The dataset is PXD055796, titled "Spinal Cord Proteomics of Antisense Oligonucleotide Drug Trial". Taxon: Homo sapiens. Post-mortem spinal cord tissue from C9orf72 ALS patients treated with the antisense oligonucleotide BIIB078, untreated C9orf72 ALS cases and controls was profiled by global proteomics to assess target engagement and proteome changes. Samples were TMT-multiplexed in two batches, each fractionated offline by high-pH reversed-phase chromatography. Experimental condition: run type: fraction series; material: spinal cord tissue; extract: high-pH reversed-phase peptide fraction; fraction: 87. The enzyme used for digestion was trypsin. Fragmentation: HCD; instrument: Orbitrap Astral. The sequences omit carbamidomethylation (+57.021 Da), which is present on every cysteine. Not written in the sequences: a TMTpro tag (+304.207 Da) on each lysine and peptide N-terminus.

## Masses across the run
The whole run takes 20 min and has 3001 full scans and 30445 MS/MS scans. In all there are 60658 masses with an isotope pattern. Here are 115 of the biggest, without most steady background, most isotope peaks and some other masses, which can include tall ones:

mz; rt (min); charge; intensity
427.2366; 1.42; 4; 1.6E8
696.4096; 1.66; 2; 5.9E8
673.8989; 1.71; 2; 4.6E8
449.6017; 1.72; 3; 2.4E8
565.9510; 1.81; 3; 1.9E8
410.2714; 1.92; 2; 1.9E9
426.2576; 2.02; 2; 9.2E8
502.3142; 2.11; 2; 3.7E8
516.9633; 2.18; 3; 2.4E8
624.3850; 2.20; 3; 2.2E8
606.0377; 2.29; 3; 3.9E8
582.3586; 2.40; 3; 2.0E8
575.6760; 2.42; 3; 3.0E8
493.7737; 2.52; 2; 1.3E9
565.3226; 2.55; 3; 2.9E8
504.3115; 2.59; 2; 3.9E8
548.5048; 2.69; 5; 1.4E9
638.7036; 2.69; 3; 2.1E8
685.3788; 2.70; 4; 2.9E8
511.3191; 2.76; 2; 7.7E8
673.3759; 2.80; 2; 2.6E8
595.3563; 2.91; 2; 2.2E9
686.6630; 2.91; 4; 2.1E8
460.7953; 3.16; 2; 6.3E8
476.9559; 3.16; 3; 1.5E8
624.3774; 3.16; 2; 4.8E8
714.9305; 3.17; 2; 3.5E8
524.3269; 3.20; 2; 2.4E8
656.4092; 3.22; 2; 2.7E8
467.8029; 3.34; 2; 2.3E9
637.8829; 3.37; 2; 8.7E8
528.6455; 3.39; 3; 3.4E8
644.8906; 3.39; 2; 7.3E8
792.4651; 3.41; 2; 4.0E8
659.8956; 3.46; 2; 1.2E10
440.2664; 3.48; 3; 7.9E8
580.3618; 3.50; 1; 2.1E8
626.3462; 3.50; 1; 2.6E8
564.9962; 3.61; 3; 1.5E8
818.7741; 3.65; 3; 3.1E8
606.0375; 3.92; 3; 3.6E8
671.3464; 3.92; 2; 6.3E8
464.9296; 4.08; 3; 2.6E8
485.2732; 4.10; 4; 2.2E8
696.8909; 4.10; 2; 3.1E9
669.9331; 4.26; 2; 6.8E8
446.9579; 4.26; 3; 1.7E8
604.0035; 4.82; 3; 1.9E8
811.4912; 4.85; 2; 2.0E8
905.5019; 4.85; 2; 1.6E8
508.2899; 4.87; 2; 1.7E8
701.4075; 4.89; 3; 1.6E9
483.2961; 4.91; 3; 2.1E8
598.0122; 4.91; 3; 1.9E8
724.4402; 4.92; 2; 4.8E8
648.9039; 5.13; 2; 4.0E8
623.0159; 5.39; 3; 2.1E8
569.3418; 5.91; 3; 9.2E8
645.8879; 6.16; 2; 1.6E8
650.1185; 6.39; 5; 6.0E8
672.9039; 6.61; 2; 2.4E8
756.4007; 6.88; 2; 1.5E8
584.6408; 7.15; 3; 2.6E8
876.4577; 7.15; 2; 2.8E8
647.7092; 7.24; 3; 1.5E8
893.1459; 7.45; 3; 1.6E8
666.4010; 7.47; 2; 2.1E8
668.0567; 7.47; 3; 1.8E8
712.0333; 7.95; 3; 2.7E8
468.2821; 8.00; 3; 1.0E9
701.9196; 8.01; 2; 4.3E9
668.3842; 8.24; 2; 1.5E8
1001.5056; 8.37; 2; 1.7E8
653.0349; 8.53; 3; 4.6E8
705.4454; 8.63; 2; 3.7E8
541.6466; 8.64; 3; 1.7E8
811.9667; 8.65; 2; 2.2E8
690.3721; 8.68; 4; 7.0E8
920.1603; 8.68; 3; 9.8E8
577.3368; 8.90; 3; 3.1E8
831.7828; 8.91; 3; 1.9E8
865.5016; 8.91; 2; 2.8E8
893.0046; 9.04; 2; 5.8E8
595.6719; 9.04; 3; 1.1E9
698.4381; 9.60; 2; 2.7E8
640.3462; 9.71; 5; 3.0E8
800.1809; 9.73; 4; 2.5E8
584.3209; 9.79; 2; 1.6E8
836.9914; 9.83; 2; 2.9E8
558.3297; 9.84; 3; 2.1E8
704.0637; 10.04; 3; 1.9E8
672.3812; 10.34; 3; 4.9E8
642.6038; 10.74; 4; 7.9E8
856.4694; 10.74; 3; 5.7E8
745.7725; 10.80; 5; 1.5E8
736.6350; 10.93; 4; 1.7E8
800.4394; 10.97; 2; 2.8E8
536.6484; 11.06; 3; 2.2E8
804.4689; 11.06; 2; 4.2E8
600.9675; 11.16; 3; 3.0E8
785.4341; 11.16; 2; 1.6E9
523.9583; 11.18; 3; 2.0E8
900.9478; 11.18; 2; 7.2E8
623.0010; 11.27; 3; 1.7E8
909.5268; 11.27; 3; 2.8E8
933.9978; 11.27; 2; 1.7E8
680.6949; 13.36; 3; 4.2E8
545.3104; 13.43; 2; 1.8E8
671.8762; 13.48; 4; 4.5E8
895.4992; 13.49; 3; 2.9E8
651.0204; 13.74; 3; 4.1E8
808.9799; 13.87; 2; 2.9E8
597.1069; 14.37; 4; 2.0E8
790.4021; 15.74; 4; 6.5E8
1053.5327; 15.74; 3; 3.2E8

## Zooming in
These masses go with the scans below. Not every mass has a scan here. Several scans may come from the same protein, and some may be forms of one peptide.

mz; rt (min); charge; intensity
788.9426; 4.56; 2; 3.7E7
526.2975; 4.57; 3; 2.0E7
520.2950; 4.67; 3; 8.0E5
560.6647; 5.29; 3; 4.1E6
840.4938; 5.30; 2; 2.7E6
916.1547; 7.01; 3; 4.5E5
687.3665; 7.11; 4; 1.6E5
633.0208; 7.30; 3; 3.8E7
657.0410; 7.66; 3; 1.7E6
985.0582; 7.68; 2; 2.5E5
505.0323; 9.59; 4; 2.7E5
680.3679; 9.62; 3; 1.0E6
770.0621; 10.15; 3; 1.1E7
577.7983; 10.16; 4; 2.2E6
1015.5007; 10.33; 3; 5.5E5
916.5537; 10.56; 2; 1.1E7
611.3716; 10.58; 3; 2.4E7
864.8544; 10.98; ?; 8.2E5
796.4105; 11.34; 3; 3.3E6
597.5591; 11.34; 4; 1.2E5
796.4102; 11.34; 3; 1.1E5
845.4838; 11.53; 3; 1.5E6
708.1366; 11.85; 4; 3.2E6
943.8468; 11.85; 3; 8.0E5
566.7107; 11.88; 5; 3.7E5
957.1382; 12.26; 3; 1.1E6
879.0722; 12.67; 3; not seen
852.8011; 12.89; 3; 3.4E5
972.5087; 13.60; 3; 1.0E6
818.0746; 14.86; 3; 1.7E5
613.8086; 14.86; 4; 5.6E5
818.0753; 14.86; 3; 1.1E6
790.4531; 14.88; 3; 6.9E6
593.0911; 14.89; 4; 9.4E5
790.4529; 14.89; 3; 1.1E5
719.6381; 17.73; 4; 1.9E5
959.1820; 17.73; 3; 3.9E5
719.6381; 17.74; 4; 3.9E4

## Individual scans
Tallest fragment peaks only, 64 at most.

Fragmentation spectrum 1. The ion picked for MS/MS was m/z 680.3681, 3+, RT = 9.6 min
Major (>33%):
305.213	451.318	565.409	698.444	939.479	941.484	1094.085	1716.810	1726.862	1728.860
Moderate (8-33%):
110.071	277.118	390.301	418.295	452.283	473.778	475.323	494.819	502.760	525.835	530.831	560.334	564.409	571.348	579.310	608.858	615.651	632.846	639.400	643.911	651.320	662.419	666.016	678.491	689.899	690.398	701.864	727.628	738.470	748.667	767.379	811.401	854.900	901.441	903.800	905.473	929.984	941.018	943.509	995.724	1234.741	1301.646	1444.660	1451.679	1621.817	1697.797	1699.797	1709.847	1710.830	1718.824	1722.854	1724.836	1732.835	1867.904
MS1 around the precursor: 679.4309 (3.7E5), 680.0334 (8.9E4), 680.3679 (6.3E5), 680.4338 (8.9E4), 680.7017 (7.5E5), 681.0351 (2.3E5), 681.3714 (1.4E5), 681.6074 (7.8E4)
Identified fragments:
451.32	y1
639.40	y3
738.47	y4
502.76	y6(2+)
1451.68	y10
1621.82	y12
811.40	y12(2+)
418.30	b1
475.32	b2
1301.65	b9
390.30	a1
305.21	intact tag
Peptide matches:
#1 IGIFGQDEDVTSK, carrying a sodium ion in place of a proton (+21.982 Da) at an undetermined site (0.40)

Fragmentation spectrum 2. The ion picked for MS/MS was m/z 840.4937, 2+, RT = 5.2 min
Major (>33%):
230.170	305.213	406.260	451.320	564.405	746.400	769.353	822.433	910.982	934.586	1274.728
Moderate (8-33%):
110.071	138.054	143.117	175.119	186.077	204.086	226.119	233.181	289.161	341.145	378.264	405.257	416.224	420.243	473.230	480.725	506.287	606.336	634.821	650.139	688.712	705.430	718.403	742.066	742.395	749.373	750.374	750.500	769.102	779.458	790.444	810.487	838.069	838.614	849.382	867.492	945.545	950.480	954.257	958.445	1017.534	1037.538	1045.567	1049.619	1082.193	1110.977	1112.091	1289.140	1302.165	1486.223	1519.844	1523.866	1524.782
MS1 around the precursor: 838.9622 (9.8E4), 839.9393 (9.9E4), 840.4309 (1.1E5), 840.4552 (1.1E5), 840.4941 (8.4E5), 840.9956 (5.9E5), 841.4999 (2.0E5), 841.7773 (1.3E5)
Identified fragments:
451.32	y1
564.41	y2
750.50	y4
934.59	y6
1049.62	y7
1274.73	y9
406.26	b1
746.40	b4
1017.53	b7
378.26	a1
718.40	a4
341.15	internal PQD
305.21	intact tag
Peptide matches:
#1 TPQDPSSVLK (0.99)

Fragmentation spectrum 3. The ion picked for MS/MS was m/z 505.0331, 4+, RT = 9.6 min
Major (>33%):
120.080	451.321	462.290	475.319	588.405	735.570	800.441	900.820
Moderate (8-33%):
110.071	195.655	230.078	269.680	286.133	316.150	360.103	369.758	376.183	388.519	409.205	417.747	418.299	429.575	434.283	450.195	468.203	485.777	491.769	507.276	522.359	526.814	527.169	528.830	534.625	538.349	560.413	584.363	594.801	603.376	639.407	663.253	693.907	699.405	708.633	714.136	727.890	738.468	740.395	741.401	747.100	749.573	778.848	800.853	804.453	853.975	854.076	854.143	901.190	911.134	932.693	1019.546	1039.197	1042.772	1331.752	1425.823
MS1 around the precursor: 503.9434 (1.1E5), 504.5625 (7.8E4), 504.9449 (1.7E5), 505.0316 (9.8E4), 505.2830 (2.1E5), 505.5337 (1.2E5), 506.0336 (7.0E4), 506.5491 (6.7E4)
Identified fragments:
451.32	y1
538.35	y2
269.68	y2(2+)
639.41	y3
738.47	y4
491.77	y6(2+)
418.30	b1
475.32	b2
588.41	b3
560.41	a3
316.15	internal DVT
360.10	internal DED
120.08	Imm-F
Peptide matches:
#1 IGIFGQDEDVTSK (0.99)

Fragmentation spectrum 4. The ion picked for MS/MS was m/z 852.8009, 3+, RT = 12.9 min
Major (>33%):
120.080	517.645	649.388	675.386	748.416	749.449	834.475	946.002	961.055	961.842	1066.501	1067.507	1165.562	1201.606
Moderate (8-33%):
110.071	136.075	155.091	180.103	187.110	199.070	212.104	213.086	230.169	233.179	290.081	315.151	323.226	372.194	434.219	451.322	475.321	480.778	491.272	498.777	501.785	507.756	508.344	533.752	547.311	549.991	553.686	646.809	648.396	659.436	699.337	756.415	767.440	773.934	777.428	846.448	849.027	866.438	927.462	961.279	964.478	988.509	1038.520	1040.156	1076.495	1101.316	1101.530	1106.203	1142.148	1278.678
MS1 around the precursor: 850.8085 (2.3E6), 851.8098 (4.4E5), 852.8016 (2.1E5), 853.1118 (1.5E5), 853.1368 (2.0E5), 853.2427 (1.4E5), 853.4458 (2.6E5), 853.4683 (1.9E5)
Identified fragments:
451.32	y1
508.34	y2
749.45	y5
648.40	b3
777.43	b4
1066.50	b6
1165.56	b7
1278.68	b8
946.00	y15-18(2+)
1067.51	b6 M+1
Peptide matches:
#1 TIEECEVILM[+15.9949]VGLPGSGK (0.90)

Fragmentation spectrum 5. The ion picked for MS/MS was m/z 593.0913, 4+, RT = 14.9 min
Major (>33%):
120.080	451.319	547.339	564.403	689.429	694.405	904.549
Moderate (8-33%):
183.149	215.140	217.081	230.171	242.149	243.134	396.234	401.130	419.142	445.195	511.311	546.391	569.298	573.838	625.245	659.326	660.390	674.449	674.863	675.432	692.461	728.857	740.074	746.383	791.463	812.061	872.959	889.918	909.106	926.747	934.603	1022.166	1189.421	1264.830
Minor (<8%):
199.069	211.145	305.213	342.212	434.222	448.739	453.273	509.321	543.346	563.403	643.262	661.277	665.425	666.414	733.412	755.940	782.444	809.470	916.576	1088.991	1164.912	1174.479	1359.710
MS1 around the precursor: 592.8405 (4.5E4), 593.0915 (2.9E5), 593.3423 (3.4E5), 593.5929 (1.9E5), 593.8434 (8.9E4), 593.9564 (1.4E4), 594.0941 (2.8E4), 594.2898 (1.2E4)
Identified fragments:
451.32	y1
564.40	y2
692.46	y3
934.60	y5
511.31	y6(2+)
733.41	y10(2+)
547.34	b2
694.41	b3
791.46	b4
904.55	b5
546.39	y2-18
674.45	y3-18
675.43	y3-17
916.58	y5-18
666.41	a3
183.15	internal PI-28
199.07	internal SE-18
211.15	internal PI
215.14	internal LE-28
217.08	internal SE
242.15	internal LQ
243.13	internal LE
419.14	internal EDSS
445.20	internal LEDS
453.27	internal PILE
120.08	Imm-F
305.21	intact tag
Peptide matches:
#1 IEFPILEDSSELQLK (0.99)

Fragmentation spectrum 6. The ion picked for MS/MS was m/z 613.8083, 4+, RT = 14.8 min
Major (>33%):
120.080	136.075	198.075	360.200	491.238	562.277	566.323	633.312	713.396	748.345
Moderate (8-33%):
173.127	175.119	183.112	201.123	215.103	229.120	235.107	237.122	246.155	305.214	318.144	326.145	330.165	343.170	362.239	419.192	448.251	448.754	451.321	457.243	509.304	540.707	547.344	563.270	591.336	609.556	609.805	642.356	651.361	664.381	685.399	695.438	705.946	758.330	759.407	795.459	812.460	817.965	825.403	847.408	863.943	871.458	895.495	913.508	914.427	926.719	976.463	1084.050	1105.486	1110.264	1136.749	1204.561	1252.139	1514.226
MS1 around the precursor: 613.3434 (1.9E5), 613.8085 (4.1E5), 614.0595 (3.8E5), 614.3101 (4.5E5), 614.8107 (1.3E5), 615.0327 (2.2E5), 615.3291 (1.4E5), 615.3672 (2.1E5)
Identified fragments:
175.12	y1
246.16	y2
360.20	y3
491.24	y4
562.28	y5
633.31	y6
748.35	y7
847.41	y8
976.46	y9
1105.49	y10
1204.56	y11
362.24	b1
509.30	b2
566.32	b3
713.40	b4
812.46	b5
913.51	b6
343.17	y3-17
895.50	b6-18
685.40	a4
609.56	p-17(4+)
173.13	internal VT-28
183.11	internal VT-18
201.12	internal VT
215.10	internal VD
229.12	internal VE
235.11	internal YA
330.17	internal TVE
120.08	Imm-F
136.08	Imm-Y
305.21	intact tag
609.81	p-17(4+) M+1
Peptide matches:
#1 GFGFVTYATVEEVDAAMNAR (0.99)

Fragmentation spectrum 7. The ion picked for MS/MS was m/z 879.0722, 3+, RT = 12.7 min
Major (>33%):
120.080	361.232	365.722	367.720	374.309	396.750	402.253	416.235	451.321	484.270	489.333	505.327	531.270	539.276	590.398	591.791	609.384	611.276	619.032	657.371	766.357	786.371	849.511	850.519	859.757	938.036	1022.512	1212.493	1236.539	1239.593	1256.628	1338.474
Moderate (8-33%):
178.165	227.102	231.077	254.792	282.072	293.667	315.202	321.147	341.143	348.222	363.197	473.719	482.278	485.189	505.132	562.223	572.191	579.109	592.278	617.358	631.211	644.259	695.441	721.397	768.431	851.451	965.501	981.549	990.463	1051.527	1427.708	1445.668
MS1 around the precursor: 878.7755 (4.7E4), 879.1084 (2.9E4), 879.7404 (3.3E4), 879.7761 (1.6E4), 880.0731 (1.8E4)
Identified fragments:
786.37	y5
1236.54	y9
293.67	b3(2+)
657.37	b4
473.72	b6(2+)
1445.67	y11-18
120.08	Imm-F
Peptide matches:
#1 GHSACEPENLEFSSFMFWR (0.35)

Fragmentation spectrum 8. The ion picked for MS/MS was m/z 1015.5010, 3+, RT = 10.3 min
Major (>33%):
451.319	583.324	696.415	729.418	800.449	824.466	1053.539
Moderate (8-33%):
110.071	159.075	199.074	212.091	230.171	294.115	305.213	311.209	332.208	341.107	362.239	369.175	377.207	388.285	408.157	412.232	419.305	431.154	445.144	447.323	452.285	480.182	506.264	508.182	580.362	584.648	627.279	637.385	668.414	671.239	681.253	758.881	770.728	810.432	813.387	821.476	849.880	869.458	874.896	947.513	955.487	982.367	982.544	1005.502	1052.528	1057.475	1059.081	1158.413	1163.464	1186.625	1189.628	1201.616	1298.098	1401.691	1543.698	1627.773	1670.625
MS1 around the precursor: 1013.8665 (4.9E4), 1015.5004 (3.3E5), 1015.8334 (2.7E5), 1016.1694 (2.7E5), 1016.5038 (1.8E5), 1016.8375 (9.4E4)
Identified fragments:
451.32	y1
580.36	y2
637.39	y3
800.45	y4
1186.63	y8
452.29	b1
583.32	b2
696.42	b3
824.47	b4
1053.54	b7
1401.69	b10
982.54	y6-18
668.41	a3
305.21	intact tag
Peptide matches:
#1 FMIQGGDFSNQNGTGGESIYGEK (0.99)

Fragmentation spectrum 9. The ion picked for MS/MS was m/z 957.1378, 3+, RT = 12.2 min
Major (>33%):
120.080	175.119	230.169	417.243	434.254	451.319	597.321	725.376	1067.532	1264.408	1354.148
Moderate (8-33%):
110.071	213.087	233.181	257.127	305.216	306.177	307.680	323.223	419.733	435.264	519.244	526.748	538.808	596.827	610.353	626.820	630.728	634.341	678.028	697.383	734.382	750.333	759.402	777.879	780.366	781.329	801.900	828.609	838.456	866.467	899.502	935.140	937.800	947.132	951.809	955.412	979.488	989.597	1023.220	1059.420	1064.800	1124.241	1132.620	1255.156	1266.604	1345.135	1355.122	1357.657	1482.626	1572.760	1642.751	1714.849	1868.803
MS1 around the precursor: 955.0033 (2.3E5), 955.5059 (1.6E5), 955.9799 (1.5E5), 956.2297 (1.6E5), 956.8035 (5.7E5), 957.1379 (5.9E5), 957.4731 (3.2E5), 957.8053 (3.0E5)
Identified fragments: nothing assigned
Peptide matches: unidentified

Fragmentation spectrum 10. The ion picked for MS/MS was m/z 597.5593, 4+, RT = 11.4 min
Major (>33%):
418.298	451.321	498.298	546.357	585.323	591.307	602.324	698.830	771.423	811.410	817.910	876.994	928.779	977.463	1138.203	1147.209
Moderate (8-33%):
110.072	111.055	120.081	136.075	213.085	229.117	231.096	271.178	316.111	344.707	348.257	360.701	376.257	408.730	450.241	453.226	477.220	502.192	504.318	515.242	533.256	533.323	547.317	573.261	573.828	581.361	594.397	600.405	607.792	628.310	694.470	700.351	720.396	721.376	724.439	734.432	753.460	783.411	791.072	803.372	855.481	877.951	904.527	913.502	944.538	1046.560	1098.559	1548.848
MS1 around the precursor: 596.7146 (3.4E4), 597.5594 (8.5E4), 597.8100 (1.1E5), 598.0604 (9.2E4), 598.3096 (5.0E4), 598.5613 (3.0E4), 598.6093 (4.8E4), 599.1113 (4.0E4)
Identified fragments:
547.32	y5
721.38	y7
376.26	b1
504.32	b3
811.41	b5
271.18	y2-17
408.73	y8-18(2+)
348.26	a1
783.41	a5
120.08	Imm-F
Peptide matches:
#1 AGAFCLSEDAGLGISSTASLR (0.90)

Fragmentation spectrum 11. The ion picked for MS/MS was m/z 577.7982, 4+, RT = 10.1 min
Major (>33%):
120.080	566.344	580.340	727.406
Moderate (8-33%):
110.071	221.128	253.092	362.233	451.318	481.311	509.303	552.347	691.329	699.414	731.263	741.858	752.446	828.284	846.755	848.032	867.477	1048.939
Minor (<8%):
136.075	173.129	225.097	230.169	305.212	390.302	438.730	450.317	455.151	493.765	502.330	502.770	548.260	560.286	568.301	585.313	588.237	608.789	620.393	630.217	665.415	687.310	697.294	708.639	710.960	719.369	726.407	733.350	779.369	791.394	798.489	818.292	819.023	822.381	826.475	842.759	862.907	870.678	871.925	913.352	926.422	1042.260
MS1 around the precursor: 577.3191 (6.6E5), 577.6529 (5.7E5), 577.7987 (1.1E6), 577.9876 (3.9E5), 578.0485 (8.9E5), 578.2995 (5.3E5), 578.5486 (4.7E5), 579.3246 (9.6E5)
Identified fragments:
451.32	y1
566.34	y2
665.42	y3
752.45	y4
867.48	y5
502.77	y6(2+)
560.29	y7(2+)
691.33	y9(2+)
741.86	y10(2+)
791.39	y11(2+)
362.23	b1
509.30	b2
580.34	b3
727.41	b4
826.48	b5
822.38	b12(2+)
871.93	b13(2+)
493.77	y6-18(2+)
608.79	y8-18(2+)
733.35	y10-17(2+)
862.91	b13-18(2+)
481.31	a2
552.35	a3
699.41	a4
225.10	internal DH-28
253.09	internal DH
455.15	internal DHDS
110.07	Imm-H
120.08	Imm-F
305.21	intact tag
Peptide matches:
#1 GFAFVTFDDHDSVDK (0.99)

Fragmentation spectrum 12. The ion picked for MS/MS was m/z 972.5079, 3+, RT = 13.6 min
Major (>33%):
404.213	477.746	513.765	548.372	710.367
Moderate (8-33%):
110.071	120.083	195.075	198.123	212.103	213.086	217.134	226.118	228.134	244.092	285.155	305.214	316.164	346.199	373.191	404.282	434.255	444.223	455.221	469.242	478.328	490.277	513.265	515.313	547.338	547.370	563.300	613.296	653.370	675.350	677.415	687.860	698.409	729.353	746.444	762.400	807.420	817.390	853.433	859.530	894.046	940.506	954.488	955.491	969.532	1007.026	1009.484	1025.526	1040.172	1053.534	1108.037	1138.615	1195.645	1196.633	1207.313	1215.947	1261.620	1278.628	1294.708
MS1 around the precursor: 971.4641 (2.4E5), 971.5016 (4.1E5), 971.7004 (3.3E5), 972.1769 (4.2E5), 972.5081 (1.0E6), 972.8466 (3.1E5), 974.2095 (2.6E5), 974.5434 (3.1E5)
Identified fragments:
548.37	y2
677.42	y3
1278.63	y8
434.26	b1
563.30	b2
710.37	b3
807.42	b4
954.49	b5
1025.53	b6
1138.62	b7
1294.71	b9
285.16	internal GVQ
316.16	internal PFA
120.08	Imm-F
305.21	intact tag
955.49	b5 M+1
Peptide matches:
#1 EEFPFALGVQTLPQTCDEPK via the M+1 peak (0.99)

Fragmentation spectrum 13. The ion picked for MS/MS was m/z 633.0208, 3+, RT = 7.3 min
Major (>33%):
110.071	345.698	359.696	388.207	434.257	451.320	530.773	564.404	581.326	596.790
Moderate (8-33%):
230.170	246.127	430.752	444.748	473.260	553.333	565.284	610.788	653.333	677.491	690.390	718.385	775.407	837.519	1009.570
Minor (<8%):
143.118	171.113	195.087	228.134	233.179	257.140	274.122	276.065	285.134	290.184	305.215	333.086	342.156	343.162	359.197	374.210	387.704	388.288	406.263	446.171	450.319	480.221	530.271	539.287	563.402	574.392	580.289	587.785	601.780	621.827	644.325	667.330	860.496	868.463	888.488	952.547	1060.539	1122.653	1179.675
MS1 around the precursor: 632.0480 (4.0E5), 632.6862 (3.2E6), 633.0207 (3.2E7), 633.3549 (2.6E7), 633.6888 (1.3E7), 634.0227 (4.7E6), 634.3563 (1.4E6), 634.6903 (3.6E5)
Identified fragments:
451.32	y1
564.40	y2
677.49	y3
837.52	y4
952.55	y5
1009.57	y6
1122.65	y7
1179.68	y8
434.26	b1
581.33	b2
718.39	b3
359.70	b3(2+)
775.41	b4
388.21	b4(2+)
888.49	b5
444.75	b5(2+)
473.26	b6(2+)
1060.54	b7
530.77	b7(2+)
610.79	b8(2+)
667.33	b9(2+)
601.78	b8-18(2+)
406.26	a1
553.33	a2
690.39	a3
860.50	a5
143.12	internal GL-28
171.11	internal GL
195.09	internal HG
228.13	internal GLG
246.13	internal CI-28
257.14	internal FH-28
274.12	internal CI
276.07	internal DC
285.13	internal FH
333.09	internal GDC
342.16	internal FHG
343.16	internal GLGD
446.17	internal LGDC
110.07	Imm-H
305.22	intact tag
Peptide matches:
#1 EFHGLGDCIIK (0.99)

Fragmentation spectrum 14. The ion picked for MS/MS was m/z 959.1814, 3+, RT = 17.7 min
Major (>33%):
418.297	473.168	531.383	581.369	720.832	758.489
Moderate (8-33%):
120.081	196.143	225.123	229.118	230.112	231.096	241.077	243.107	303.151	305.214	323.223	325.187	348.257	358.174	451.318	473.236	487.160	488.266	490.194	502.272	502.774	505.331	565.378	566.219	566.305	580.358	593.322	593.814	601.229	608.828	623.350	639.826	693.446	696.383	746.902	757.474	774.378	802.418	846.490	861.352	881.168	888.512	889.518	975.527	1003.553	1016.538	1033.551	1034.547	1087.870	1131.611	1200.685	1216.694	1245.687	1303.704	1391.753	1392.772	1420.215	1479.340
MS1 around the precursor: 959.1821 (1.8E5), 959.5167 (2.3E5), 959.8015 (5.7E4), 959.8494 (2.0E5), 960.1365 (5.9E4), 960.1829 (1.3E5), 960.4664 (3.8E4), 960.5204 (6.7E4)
Identified fragments:
451.32	y1
580.36	y2
693.45	y3
418.30	b1
531.38	b2
757.47	b4
888.51	b5
1003.55	b6
1131.61	b7
1391.75	b9
473.17	internal PEMD
601.23	internal PEMDQ
120.08	Imm-F
305.21	intact tag
Peptide matches:
#1 LIPEMDQIFTEVEMTTLEK (0.99)

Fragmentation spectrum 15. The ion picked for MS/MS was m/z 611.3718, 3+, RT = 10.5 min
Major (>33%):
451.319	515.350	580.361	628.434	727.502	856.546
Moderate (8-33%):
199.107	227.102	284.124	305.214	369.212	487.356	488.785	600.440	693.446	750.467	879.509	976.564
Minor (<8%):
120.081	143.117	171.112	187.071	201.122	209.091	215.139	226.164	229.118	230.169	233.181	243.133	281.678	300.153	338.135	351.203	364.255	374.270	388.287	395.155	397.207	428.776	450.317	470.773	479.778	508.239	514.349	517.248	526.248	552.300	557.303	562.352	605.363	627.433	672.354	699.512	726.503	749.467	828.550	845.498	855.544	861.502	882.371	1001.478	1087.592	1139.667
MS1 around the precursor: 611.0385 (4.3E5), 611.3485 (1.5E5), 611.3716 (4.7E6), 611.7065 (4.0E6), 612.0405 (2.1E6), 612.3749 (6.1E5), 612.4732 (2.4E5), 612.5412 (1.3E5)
Identified fragments:
451.32	y1
226.16	y1(2+)
580.36	y2
693.45	y3
750.47	y4
879.51	y5
976.56	y6
488.79	y6(2+)
515.35	b2
628.43	b3
727.50	b4
856.55	b5
1139.67	b8
562.35	y2-18
281.68	y2-18(2+)
861.50	y5-18
479.78	y6-18(2+)
1087.59	y7-18
374.27	a1
487.36	a2
600.44	a3
699.51	a4
828.55	a5
605.36	p-18(3+)
143.12	internal GL-28
171.11	internal GL
187.07	internal EG
199.11	internal EP-28
201.12	internal VE-28
209.09	internal EP-18
215.14	internal LE-28
227.10	internal EP
229.12	internal VE
243.13	internal LE
284.12	internal PEG
300.15	internal EGL
397.21	internal PEGL
526.25	internal PEGLE
305.21	intact tag
Peptide matches:
#1 PLLVEPEGLEK (0.99)

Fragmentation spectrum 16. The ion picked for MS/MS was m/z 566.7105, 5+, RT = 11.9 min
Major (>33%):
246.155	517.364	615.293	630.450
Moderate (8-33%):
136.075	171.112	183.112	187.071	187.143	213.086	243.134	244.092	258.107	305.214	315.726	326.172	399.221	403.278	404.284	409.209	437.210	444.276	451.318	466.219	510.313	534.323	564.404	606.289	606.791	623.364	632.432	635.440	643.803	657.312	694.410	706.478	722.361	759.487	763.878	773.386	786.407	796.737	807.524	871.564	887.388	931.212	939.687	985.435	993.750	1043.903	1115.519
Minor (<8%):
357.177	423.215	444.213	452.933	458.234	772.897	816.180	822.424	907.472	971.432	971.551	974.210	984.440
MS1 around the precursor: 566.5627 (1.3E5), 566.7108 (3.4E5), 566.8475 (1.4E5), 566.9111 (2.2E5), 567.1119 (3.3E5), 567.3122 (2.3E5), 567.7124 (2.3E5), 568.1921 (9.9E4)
Identified fragments:
246.16	y2
458.23	y4
437.21	y8(2+)
615.29	y12(2+)
444.21	y13(3+)
722.36	y14(2+)
822.42	y16(2+)
907.47	y18(2+)
404.28	b1
517.36	b2
630.45	b3
759.49	b4
1115.52	y11-17
606.29	y12-18(2+)
606.79	y12-17(2+)
657.31	y13-17(2+)
763.88	y15-18(2+)
171.11	internal GL
187.07	internal GE
213.09	internal PD
243.13	internal LE
244.09	internal GEG
258.11	internal EAG
357.18	internal GEGL
399.22	internal EGLV
305.21	intact tag
Peptide matches:
#1 VLLEAGEGLVTITPTTGSDGRPDAR (0.99)

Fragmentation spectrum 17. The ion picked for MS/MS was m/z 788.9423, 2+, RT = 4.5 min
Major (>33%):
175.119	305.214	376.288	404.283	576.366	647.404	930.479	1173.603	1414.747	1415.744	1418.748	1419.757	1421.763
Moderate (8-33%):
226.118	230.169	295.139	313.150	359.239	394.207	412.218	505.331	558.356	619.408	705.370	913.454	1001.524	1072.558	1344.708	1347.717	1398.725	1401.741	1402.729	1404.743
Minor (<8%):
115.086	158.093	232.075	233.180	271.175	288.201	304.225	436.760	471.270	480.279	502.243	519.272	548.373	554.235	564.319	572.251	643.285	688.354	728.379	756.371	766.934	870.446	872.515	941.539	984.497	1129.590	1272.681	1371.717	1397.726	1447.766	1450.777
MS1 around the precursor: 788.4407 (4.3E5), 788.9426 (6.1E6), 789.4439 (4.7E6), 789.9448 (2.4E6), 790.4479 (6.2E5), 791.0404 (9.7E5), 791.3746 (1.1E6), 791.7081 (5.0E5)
Identified fragments:
175.12	y1
288.20	y2
359.24	y3
519.27	y4
705.37	y6
930.48	y8
1001.52	y9
1072.56	y10
1173.60	y11
404.28	b1
505.33	b2
576.37	b3
647.40	b4
872.52	b6
158.09	y1-17
271.18	y2-17
502.24	y4-17
913.45	y8-17
984.50	y9-17
558.36	b3-18
941.54	b7-18
376.29	a1
548.37	a3
619.41	a4
226.12	internal PQ
232.08	internal CA
295.14	internal PQS-18
313.15	internal PQS
412.22	internal PQSV
572.25	internal PQSVC
643.29	internal PQSVCA
305.21	intact tag
Peptide matches:
#1 VTAAPQSVCALR (0.99)

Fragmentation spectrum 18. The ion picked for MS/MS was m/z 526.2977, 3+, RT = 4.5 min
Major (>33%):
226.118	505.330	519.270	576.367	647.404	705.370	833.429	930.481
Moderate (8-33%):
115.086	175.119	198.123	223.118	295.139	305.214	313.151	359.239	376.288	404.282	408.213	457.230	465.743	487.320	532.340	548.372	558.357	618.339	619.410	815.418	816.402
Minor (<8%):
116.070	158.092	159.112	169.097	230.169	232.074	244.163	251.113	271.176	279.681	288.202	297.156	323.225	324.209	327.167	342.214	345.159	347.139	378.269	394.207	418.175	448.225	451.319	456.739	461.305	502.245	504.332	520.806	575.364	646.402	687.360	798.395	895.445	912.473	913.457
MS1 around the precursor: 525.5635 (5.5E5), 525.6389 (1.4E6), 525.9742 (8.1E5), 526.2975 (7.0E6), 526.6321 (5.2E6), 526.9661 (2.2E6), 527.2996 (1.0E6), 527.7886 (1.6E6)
Same neutral mass as scan 17, in a different charge state and at about the same time. The peaks in common include scan 17's b3, b4, y1, y2, y3, y4, y6 and y8.
Identified fragments:
175.12	y1
288.20	y2
359.24	y3
519.27	y4
618.34	y5
705.37	y6
833.43	y7
930.48	y8
465.74	y8(2+)
404.28	b1
505.33	b2
576.37	b3
647.40	b4
158.09	y1-17
271.18	y2-17
342.21	y3-17
502.25	y4-17
687.36	y6-18
815.42	y7-18
816.40	y7-17
408.21	y7-18(2+)
912.47	y8-18
913.46	y8-17
456.74	y8-18(2+)
457.23	y8-17(2+)
487.32	b2-18
558.36	b3-18
376.29	a1
548.37	a3
619.41	a4
169.10	internal AP
198.12	internal PQ-28
226.12	internal PQ
232.07	internal CA
295.14	internal PQS-18
297.16	internal APQ
313.15	internal PQS
345.16	internal CAL
347.14	internal SVC
418.18	internal SVCA
305.21	intact tag
Peptide matches:
#1 VTAAPQSVCALR (0.99)

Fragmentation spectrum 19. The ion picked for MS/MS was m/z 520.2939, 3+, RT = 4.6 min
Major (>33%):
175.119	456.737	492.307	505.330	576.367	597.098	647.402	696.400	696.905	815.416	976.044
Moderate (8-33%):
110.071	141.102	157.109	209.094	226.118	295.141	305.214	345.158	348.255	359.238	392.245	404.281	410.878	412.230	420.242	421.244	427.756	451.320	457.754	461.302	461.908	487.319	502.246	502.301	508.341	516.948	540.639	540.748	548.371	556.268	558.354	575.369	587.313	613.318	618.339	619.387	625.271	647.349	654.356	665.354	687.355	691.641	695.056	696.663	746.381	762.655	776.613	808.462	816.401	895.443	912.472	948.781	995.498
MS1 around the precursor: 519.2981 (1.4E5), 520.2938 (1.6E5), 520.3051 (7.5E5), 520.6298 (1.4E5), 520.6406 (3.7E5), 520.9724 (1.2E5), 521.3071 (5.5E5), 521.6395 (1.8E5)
Compared with scan 17, this peptide measures about 18.01 Da lighter. Recurring here: scan 17's b1, b2, b3, b4, y1 and y3. Shifted by that mass: that scan's y6 to 687.36, y8 to 912.47.
Identified fragments:
175.12	y1
359.24	y3
618.34	y5
687.36	y6
815.42	y7
912.47	y8
456.74	y8(2+)
404.28	b1
505.33	b2
576.37	b3
647.40	b4
157.11	y1-18
502.25	y4-17
895.44	y8-17
487.32	b2-18
558.35	b3-18
548.37	a3
295.14	internal PQS[-18.0106]
345.16	internal CAL
625.27	internal PQS[-18.0106]VCA
305.21	intact tag
Peptide matches:
#1 VTAAPQS[-18.0106]VCALR (0.90)

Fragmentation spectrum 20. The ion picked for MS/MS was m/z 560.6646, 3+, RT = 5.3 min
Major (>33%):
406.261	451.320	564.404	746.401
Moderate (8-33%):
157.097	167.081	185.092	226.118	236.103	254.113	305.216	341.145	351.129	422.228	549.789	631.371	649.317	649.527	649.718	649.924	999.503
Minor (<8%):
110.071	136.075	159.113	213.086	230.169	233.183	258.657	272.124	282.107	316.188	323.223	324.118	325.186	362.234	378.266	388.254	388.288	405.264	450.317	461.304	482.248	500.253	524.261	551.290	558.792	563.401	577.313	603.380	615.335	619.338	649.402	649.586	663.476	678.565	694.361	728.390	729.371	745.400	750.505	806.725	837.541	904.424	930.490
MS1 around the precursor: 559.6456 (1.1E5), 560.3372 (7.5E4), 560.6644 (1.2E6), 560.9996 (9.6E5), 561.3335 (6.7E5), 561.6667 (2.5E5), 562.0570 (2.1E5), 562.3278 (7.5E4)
The same neutral mass as scan 2, in a different charge state and at about the same time. The peaks in common include scan 2's b1, b4, y1, y2 and y4.
Identified fragments:
451.32	y1
564.40	y2
663.48	y3
750.51	y4
837.54	y5
406.26	b1
631.37	b3
746.40	b4
930.49	b6
728.39	b4-18
729.37	b4-17
999.50	b7-18
378.27	a1
603.38	a3
157.10	internal PS-28
167.08	internal PS-18
185.09	internal PS
213.09	internal DP
226.12	internal PQ
254.11	internal PSS-18
272.12	internal PSS
341.15	internal PQD
305.22	intact tag
Peptide matches:
#1 TPQDPSSVLK (0.99)

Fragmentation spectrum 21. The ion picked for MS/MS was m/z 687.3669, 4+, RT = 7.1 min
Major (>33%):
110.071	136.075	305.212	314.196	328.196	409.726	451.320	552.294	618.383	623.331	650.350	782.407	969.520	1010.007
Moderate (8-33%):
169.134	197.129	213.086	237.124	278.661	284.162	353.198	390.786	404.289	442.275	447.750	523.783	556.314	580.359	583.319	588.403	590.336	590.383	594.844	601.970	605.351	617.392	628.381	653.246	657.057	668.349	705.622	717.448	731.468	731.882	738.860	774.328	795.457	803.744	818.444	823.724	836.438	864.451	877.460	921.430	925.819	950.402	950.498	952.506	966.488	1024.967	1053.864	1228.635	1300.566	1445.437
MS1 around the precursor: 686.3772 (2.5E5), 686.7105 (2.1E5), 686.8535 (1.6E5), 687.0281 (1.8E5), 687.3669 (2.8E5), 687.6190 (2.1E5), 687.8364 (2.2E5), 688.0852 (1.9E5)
Identified fragments:
451.32	y1
580.36	y2
795.46	y4
969.52	y6
583.32	y8(2+)
442.28	b1
556.31	b2
278.66	b2(2+)
328.20	b3(2+)
818.44	b4
409.73	b4(2+)
523.78	b6(2+)
552.29	b7(2+)
952.51	y6-17
650.35	b9-18(2+)
731.88	b10-18(2+)
782.41	b11-18(2+)
284.16	internal PVS
110.07	Imm-H
136.08	Imm-Y
305.21	intact tag
Peptide matches:
#1 HNVYIN[+0.9840]GITYTPVSSTNEK (0.95)

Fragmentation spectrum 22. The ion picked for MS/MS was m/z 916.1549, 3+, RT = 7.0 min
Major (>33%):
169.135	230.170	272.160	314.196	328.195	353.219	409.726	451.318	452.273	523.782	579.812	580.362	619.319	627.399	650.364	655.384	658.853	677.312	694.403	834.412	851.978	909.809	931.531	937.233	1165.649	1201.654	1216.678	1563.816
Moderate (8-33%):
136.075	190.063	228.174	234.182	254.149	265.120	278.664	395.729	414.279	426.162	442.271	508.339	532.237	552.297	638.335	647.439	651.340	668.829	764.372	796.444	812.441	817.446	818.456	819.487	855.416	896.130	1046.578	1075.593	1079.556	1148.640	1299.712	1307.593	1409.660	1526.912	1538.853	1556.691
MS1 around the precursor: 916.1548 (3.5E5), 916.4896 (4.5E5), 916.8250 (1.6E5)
Same neutral mass as scan 21, at another charge and at about the same time. The peaks in common include scan 21's b2(2+), b3(2+), b4, b4(2+), b6(2+), b7(2+), y1 and y2.
Identified fragments:
451.32	y1
580.36	y2
694.40	y3
1165.65	y8
442.27	b1
278.66	b2(2+)
655.38	b3
328.20	b3(2+)
818.46	b4
409.73	b4(2+)
931.53	b5
1046.58	b6
523.78	b6(2+)
552.30	b7(2+)
1216.68	b8
1299.71	b9-18
650.36	b9-18(2+)
1563.82	b11-18
414.28	a1
627.40	a3
254.15	internal GIT-18
265.12	internal TY
272.16	internal GIT
136.08	Imm-Y
Peptide matches:
#1 HNVYIN[+0.9840]GITYTPVSSTNEK (0.99)

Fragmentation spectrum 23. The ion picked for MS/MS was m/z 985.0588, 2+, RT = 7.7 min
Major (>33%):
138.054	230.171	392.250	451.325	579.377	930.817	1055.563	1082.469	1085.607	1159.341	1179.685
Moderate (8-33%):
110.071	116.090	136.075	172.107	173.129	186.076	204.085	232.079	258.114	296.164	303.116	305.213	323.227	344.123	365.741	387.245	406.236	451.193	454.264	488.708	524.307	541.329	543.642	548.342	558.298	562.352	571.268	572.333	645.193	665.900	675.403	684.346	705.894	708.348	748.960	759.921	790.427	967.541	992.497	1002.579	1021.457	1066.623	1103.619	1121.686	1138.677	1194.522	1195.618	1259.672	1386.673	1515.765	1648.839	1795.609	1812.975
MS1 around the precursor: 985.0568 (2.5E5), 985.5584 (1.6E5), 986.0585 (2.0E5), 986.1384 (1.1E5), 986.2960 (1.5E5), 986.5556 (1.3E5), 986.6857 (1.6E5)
Identified fragments:
451.33	y1
579.38	y2
967.54	y6
1066.62	y7
1179.69	y8
392.25	b1
675.40	b4
790.43	b5
1002.58	b7
1103.62	b8
562.35	y2-17
1085.61	b8-18
548.34	a3
524.31	internal PVDLV
305.21	intact tag
Peptide matches:
#1 SSPVDLVTATDQK (0.99)

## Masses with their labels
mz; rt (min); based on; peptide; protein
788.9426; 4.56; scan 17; VTAAPQSVCALR; A2M
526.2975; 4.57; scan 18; VTAAPQSVCALR; A2M
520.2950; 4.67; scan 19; VTAAPQS[-18.0106]VCALR; A2M
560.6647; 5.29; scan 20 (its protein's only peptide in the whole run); TPQDPSSVLK; GNL1 (rests on one peptide)
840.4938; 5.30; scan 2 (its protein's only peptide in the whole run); TPQDPSSVLK; GNL1 (rests on one peptide)
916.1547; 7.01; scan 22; HNVYIN[+0.9840]GITYTPVSSTNEK; A2M
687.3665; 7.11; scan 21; HNVYIN[+0.9840]GITYTPVSSTNEK; A2M
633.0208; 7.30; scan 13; EFHGLGDCIIK; SLC25A4
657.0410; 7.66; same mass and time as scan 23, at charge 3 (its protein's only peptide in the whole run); SSPVDLVTATDQK; IMPA1 (rests on one peptide)
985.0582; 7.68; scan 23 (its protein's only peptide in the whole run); SSPVDLVTATDQK; IMPA1 (rests on one peptide)
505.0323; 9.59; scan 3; IGIFGQDEDVTSK; ATP2A2
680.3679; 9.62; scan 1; IGIFGQDEDVTSK with a sodium ion in place of a proton (+21.982 Da) (unlocalised) (only a guess); ATP2A2, if the peptide is right
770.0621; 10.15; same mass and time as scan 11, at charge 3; GFAFVTFDDHDSVDK; HNRNPA1 (or a close relative)
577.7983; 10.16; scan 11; GFAFVTFDDHDSVDK; HNRNPA1 (or a close relative)
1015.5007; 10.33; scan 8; FMIQGGDFSNQNGTGGESIYGEK; PPID
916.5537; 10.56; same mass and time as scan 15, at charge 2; PLLVEPEGLEK; A2M
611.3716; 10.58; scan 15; PLLVEPEGLEK; A2M
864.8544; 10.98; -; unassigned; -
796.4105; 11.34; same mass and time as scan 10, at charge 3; AGAFCLSEDAGLGISSTASLR; A2M (or a close relative)
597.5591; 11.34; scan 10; AGAFCLSEDAGLGISSTASLR; A2M (or a close relative)
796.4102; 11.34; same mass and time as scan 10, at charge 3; AGAFCLSEDAGLGISSTASLR; A2M (or a close relative)
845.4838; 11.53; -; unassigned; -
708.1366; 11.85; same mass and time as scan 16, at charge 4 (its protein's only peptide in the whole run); VLLEAGEGLVTITPTTGSDGRPDAR; DPP3 (rests on one peptide)
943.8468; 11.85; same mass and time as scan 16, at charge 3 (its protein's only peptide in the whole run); VLLEAGEGLVTITPTTGSDGRPDAR; DPP3 (rests on one peptide)
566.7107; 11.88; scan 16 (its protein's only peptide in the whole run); VLLEAGEGLVTITPTTGSDGRPDAR; DPP3 (rests on one peptide)
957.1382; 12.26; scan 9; unassigned; -
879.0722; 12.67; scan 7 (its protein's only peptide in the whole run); GHSACEPENLEFSSFMFWR (only a guess); NOB1, if the peptide is right (rests on one peptide)
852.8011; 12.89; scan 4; TIEECEVILM[+15.9949]VGLPGSGK; HNRNPUL2
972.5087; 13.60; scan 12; EEFPFALGVQTLPQTCDEPK via the M+1 peak; A2M
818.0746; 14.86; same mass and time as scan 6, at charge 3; GFGFVTYATVEEVDAAMNAR; HNRNPA1 (or a close relative)
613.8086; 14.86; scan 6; GFGFVTYATVEEVDAAMNAR; HNRNPA1 (or a close relative)
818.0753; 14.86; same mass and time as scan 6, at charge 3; GFGFVTYATVEEVDAAMNAR; HNRNPA1 (or a close relative)
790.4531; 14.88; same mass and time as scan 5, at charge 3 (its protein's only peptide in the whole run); IEFPILEDSSELQLK; CD109 (rests on one peptide)
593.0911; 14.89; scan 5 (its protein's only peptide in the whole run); IEFPILEDSSELQLK; CD109 (rests on one peptide)
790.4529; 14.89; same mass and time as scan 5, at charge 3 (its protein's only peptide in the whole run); IEFPILEDSSELQLK; CD109 (rests on one peptide)
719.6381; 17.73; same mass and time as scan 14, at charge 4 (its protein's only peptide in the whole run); LIPEMDQIFTEVEMTTLEK; HYOU1 (rests on one peptide)
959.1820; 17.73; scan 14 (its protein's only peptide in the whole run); LIPEMDQIFTEVEMTTLEK; HYOU1 (rests on one peptide)
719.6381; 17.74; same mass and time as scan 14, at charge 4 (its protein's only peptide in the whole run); LIPEMDQIFTEVEMTTLEK; HYOU1 (rests on one peptide)

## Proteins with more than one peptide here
- Scans 6 and 11: 2 peptides of Heterogeneous nuclear ribonucleoprotein A1 (HNRNPA1, P09651). These scans cover residues 56-75 and 147-161 of its 372 residues. Each could also come from a close relative.
- Scans 10, 12, 15, 17, 18, 19, 21 and 22: 5 peptides of Alpha-2-macroglobulin (A2M, P01023). These scans cover residues 587-598, 646-664, 767-787, 902-912 and 1337-1356 of its 1474 residues. 1 of the peptides could also come from a close relative.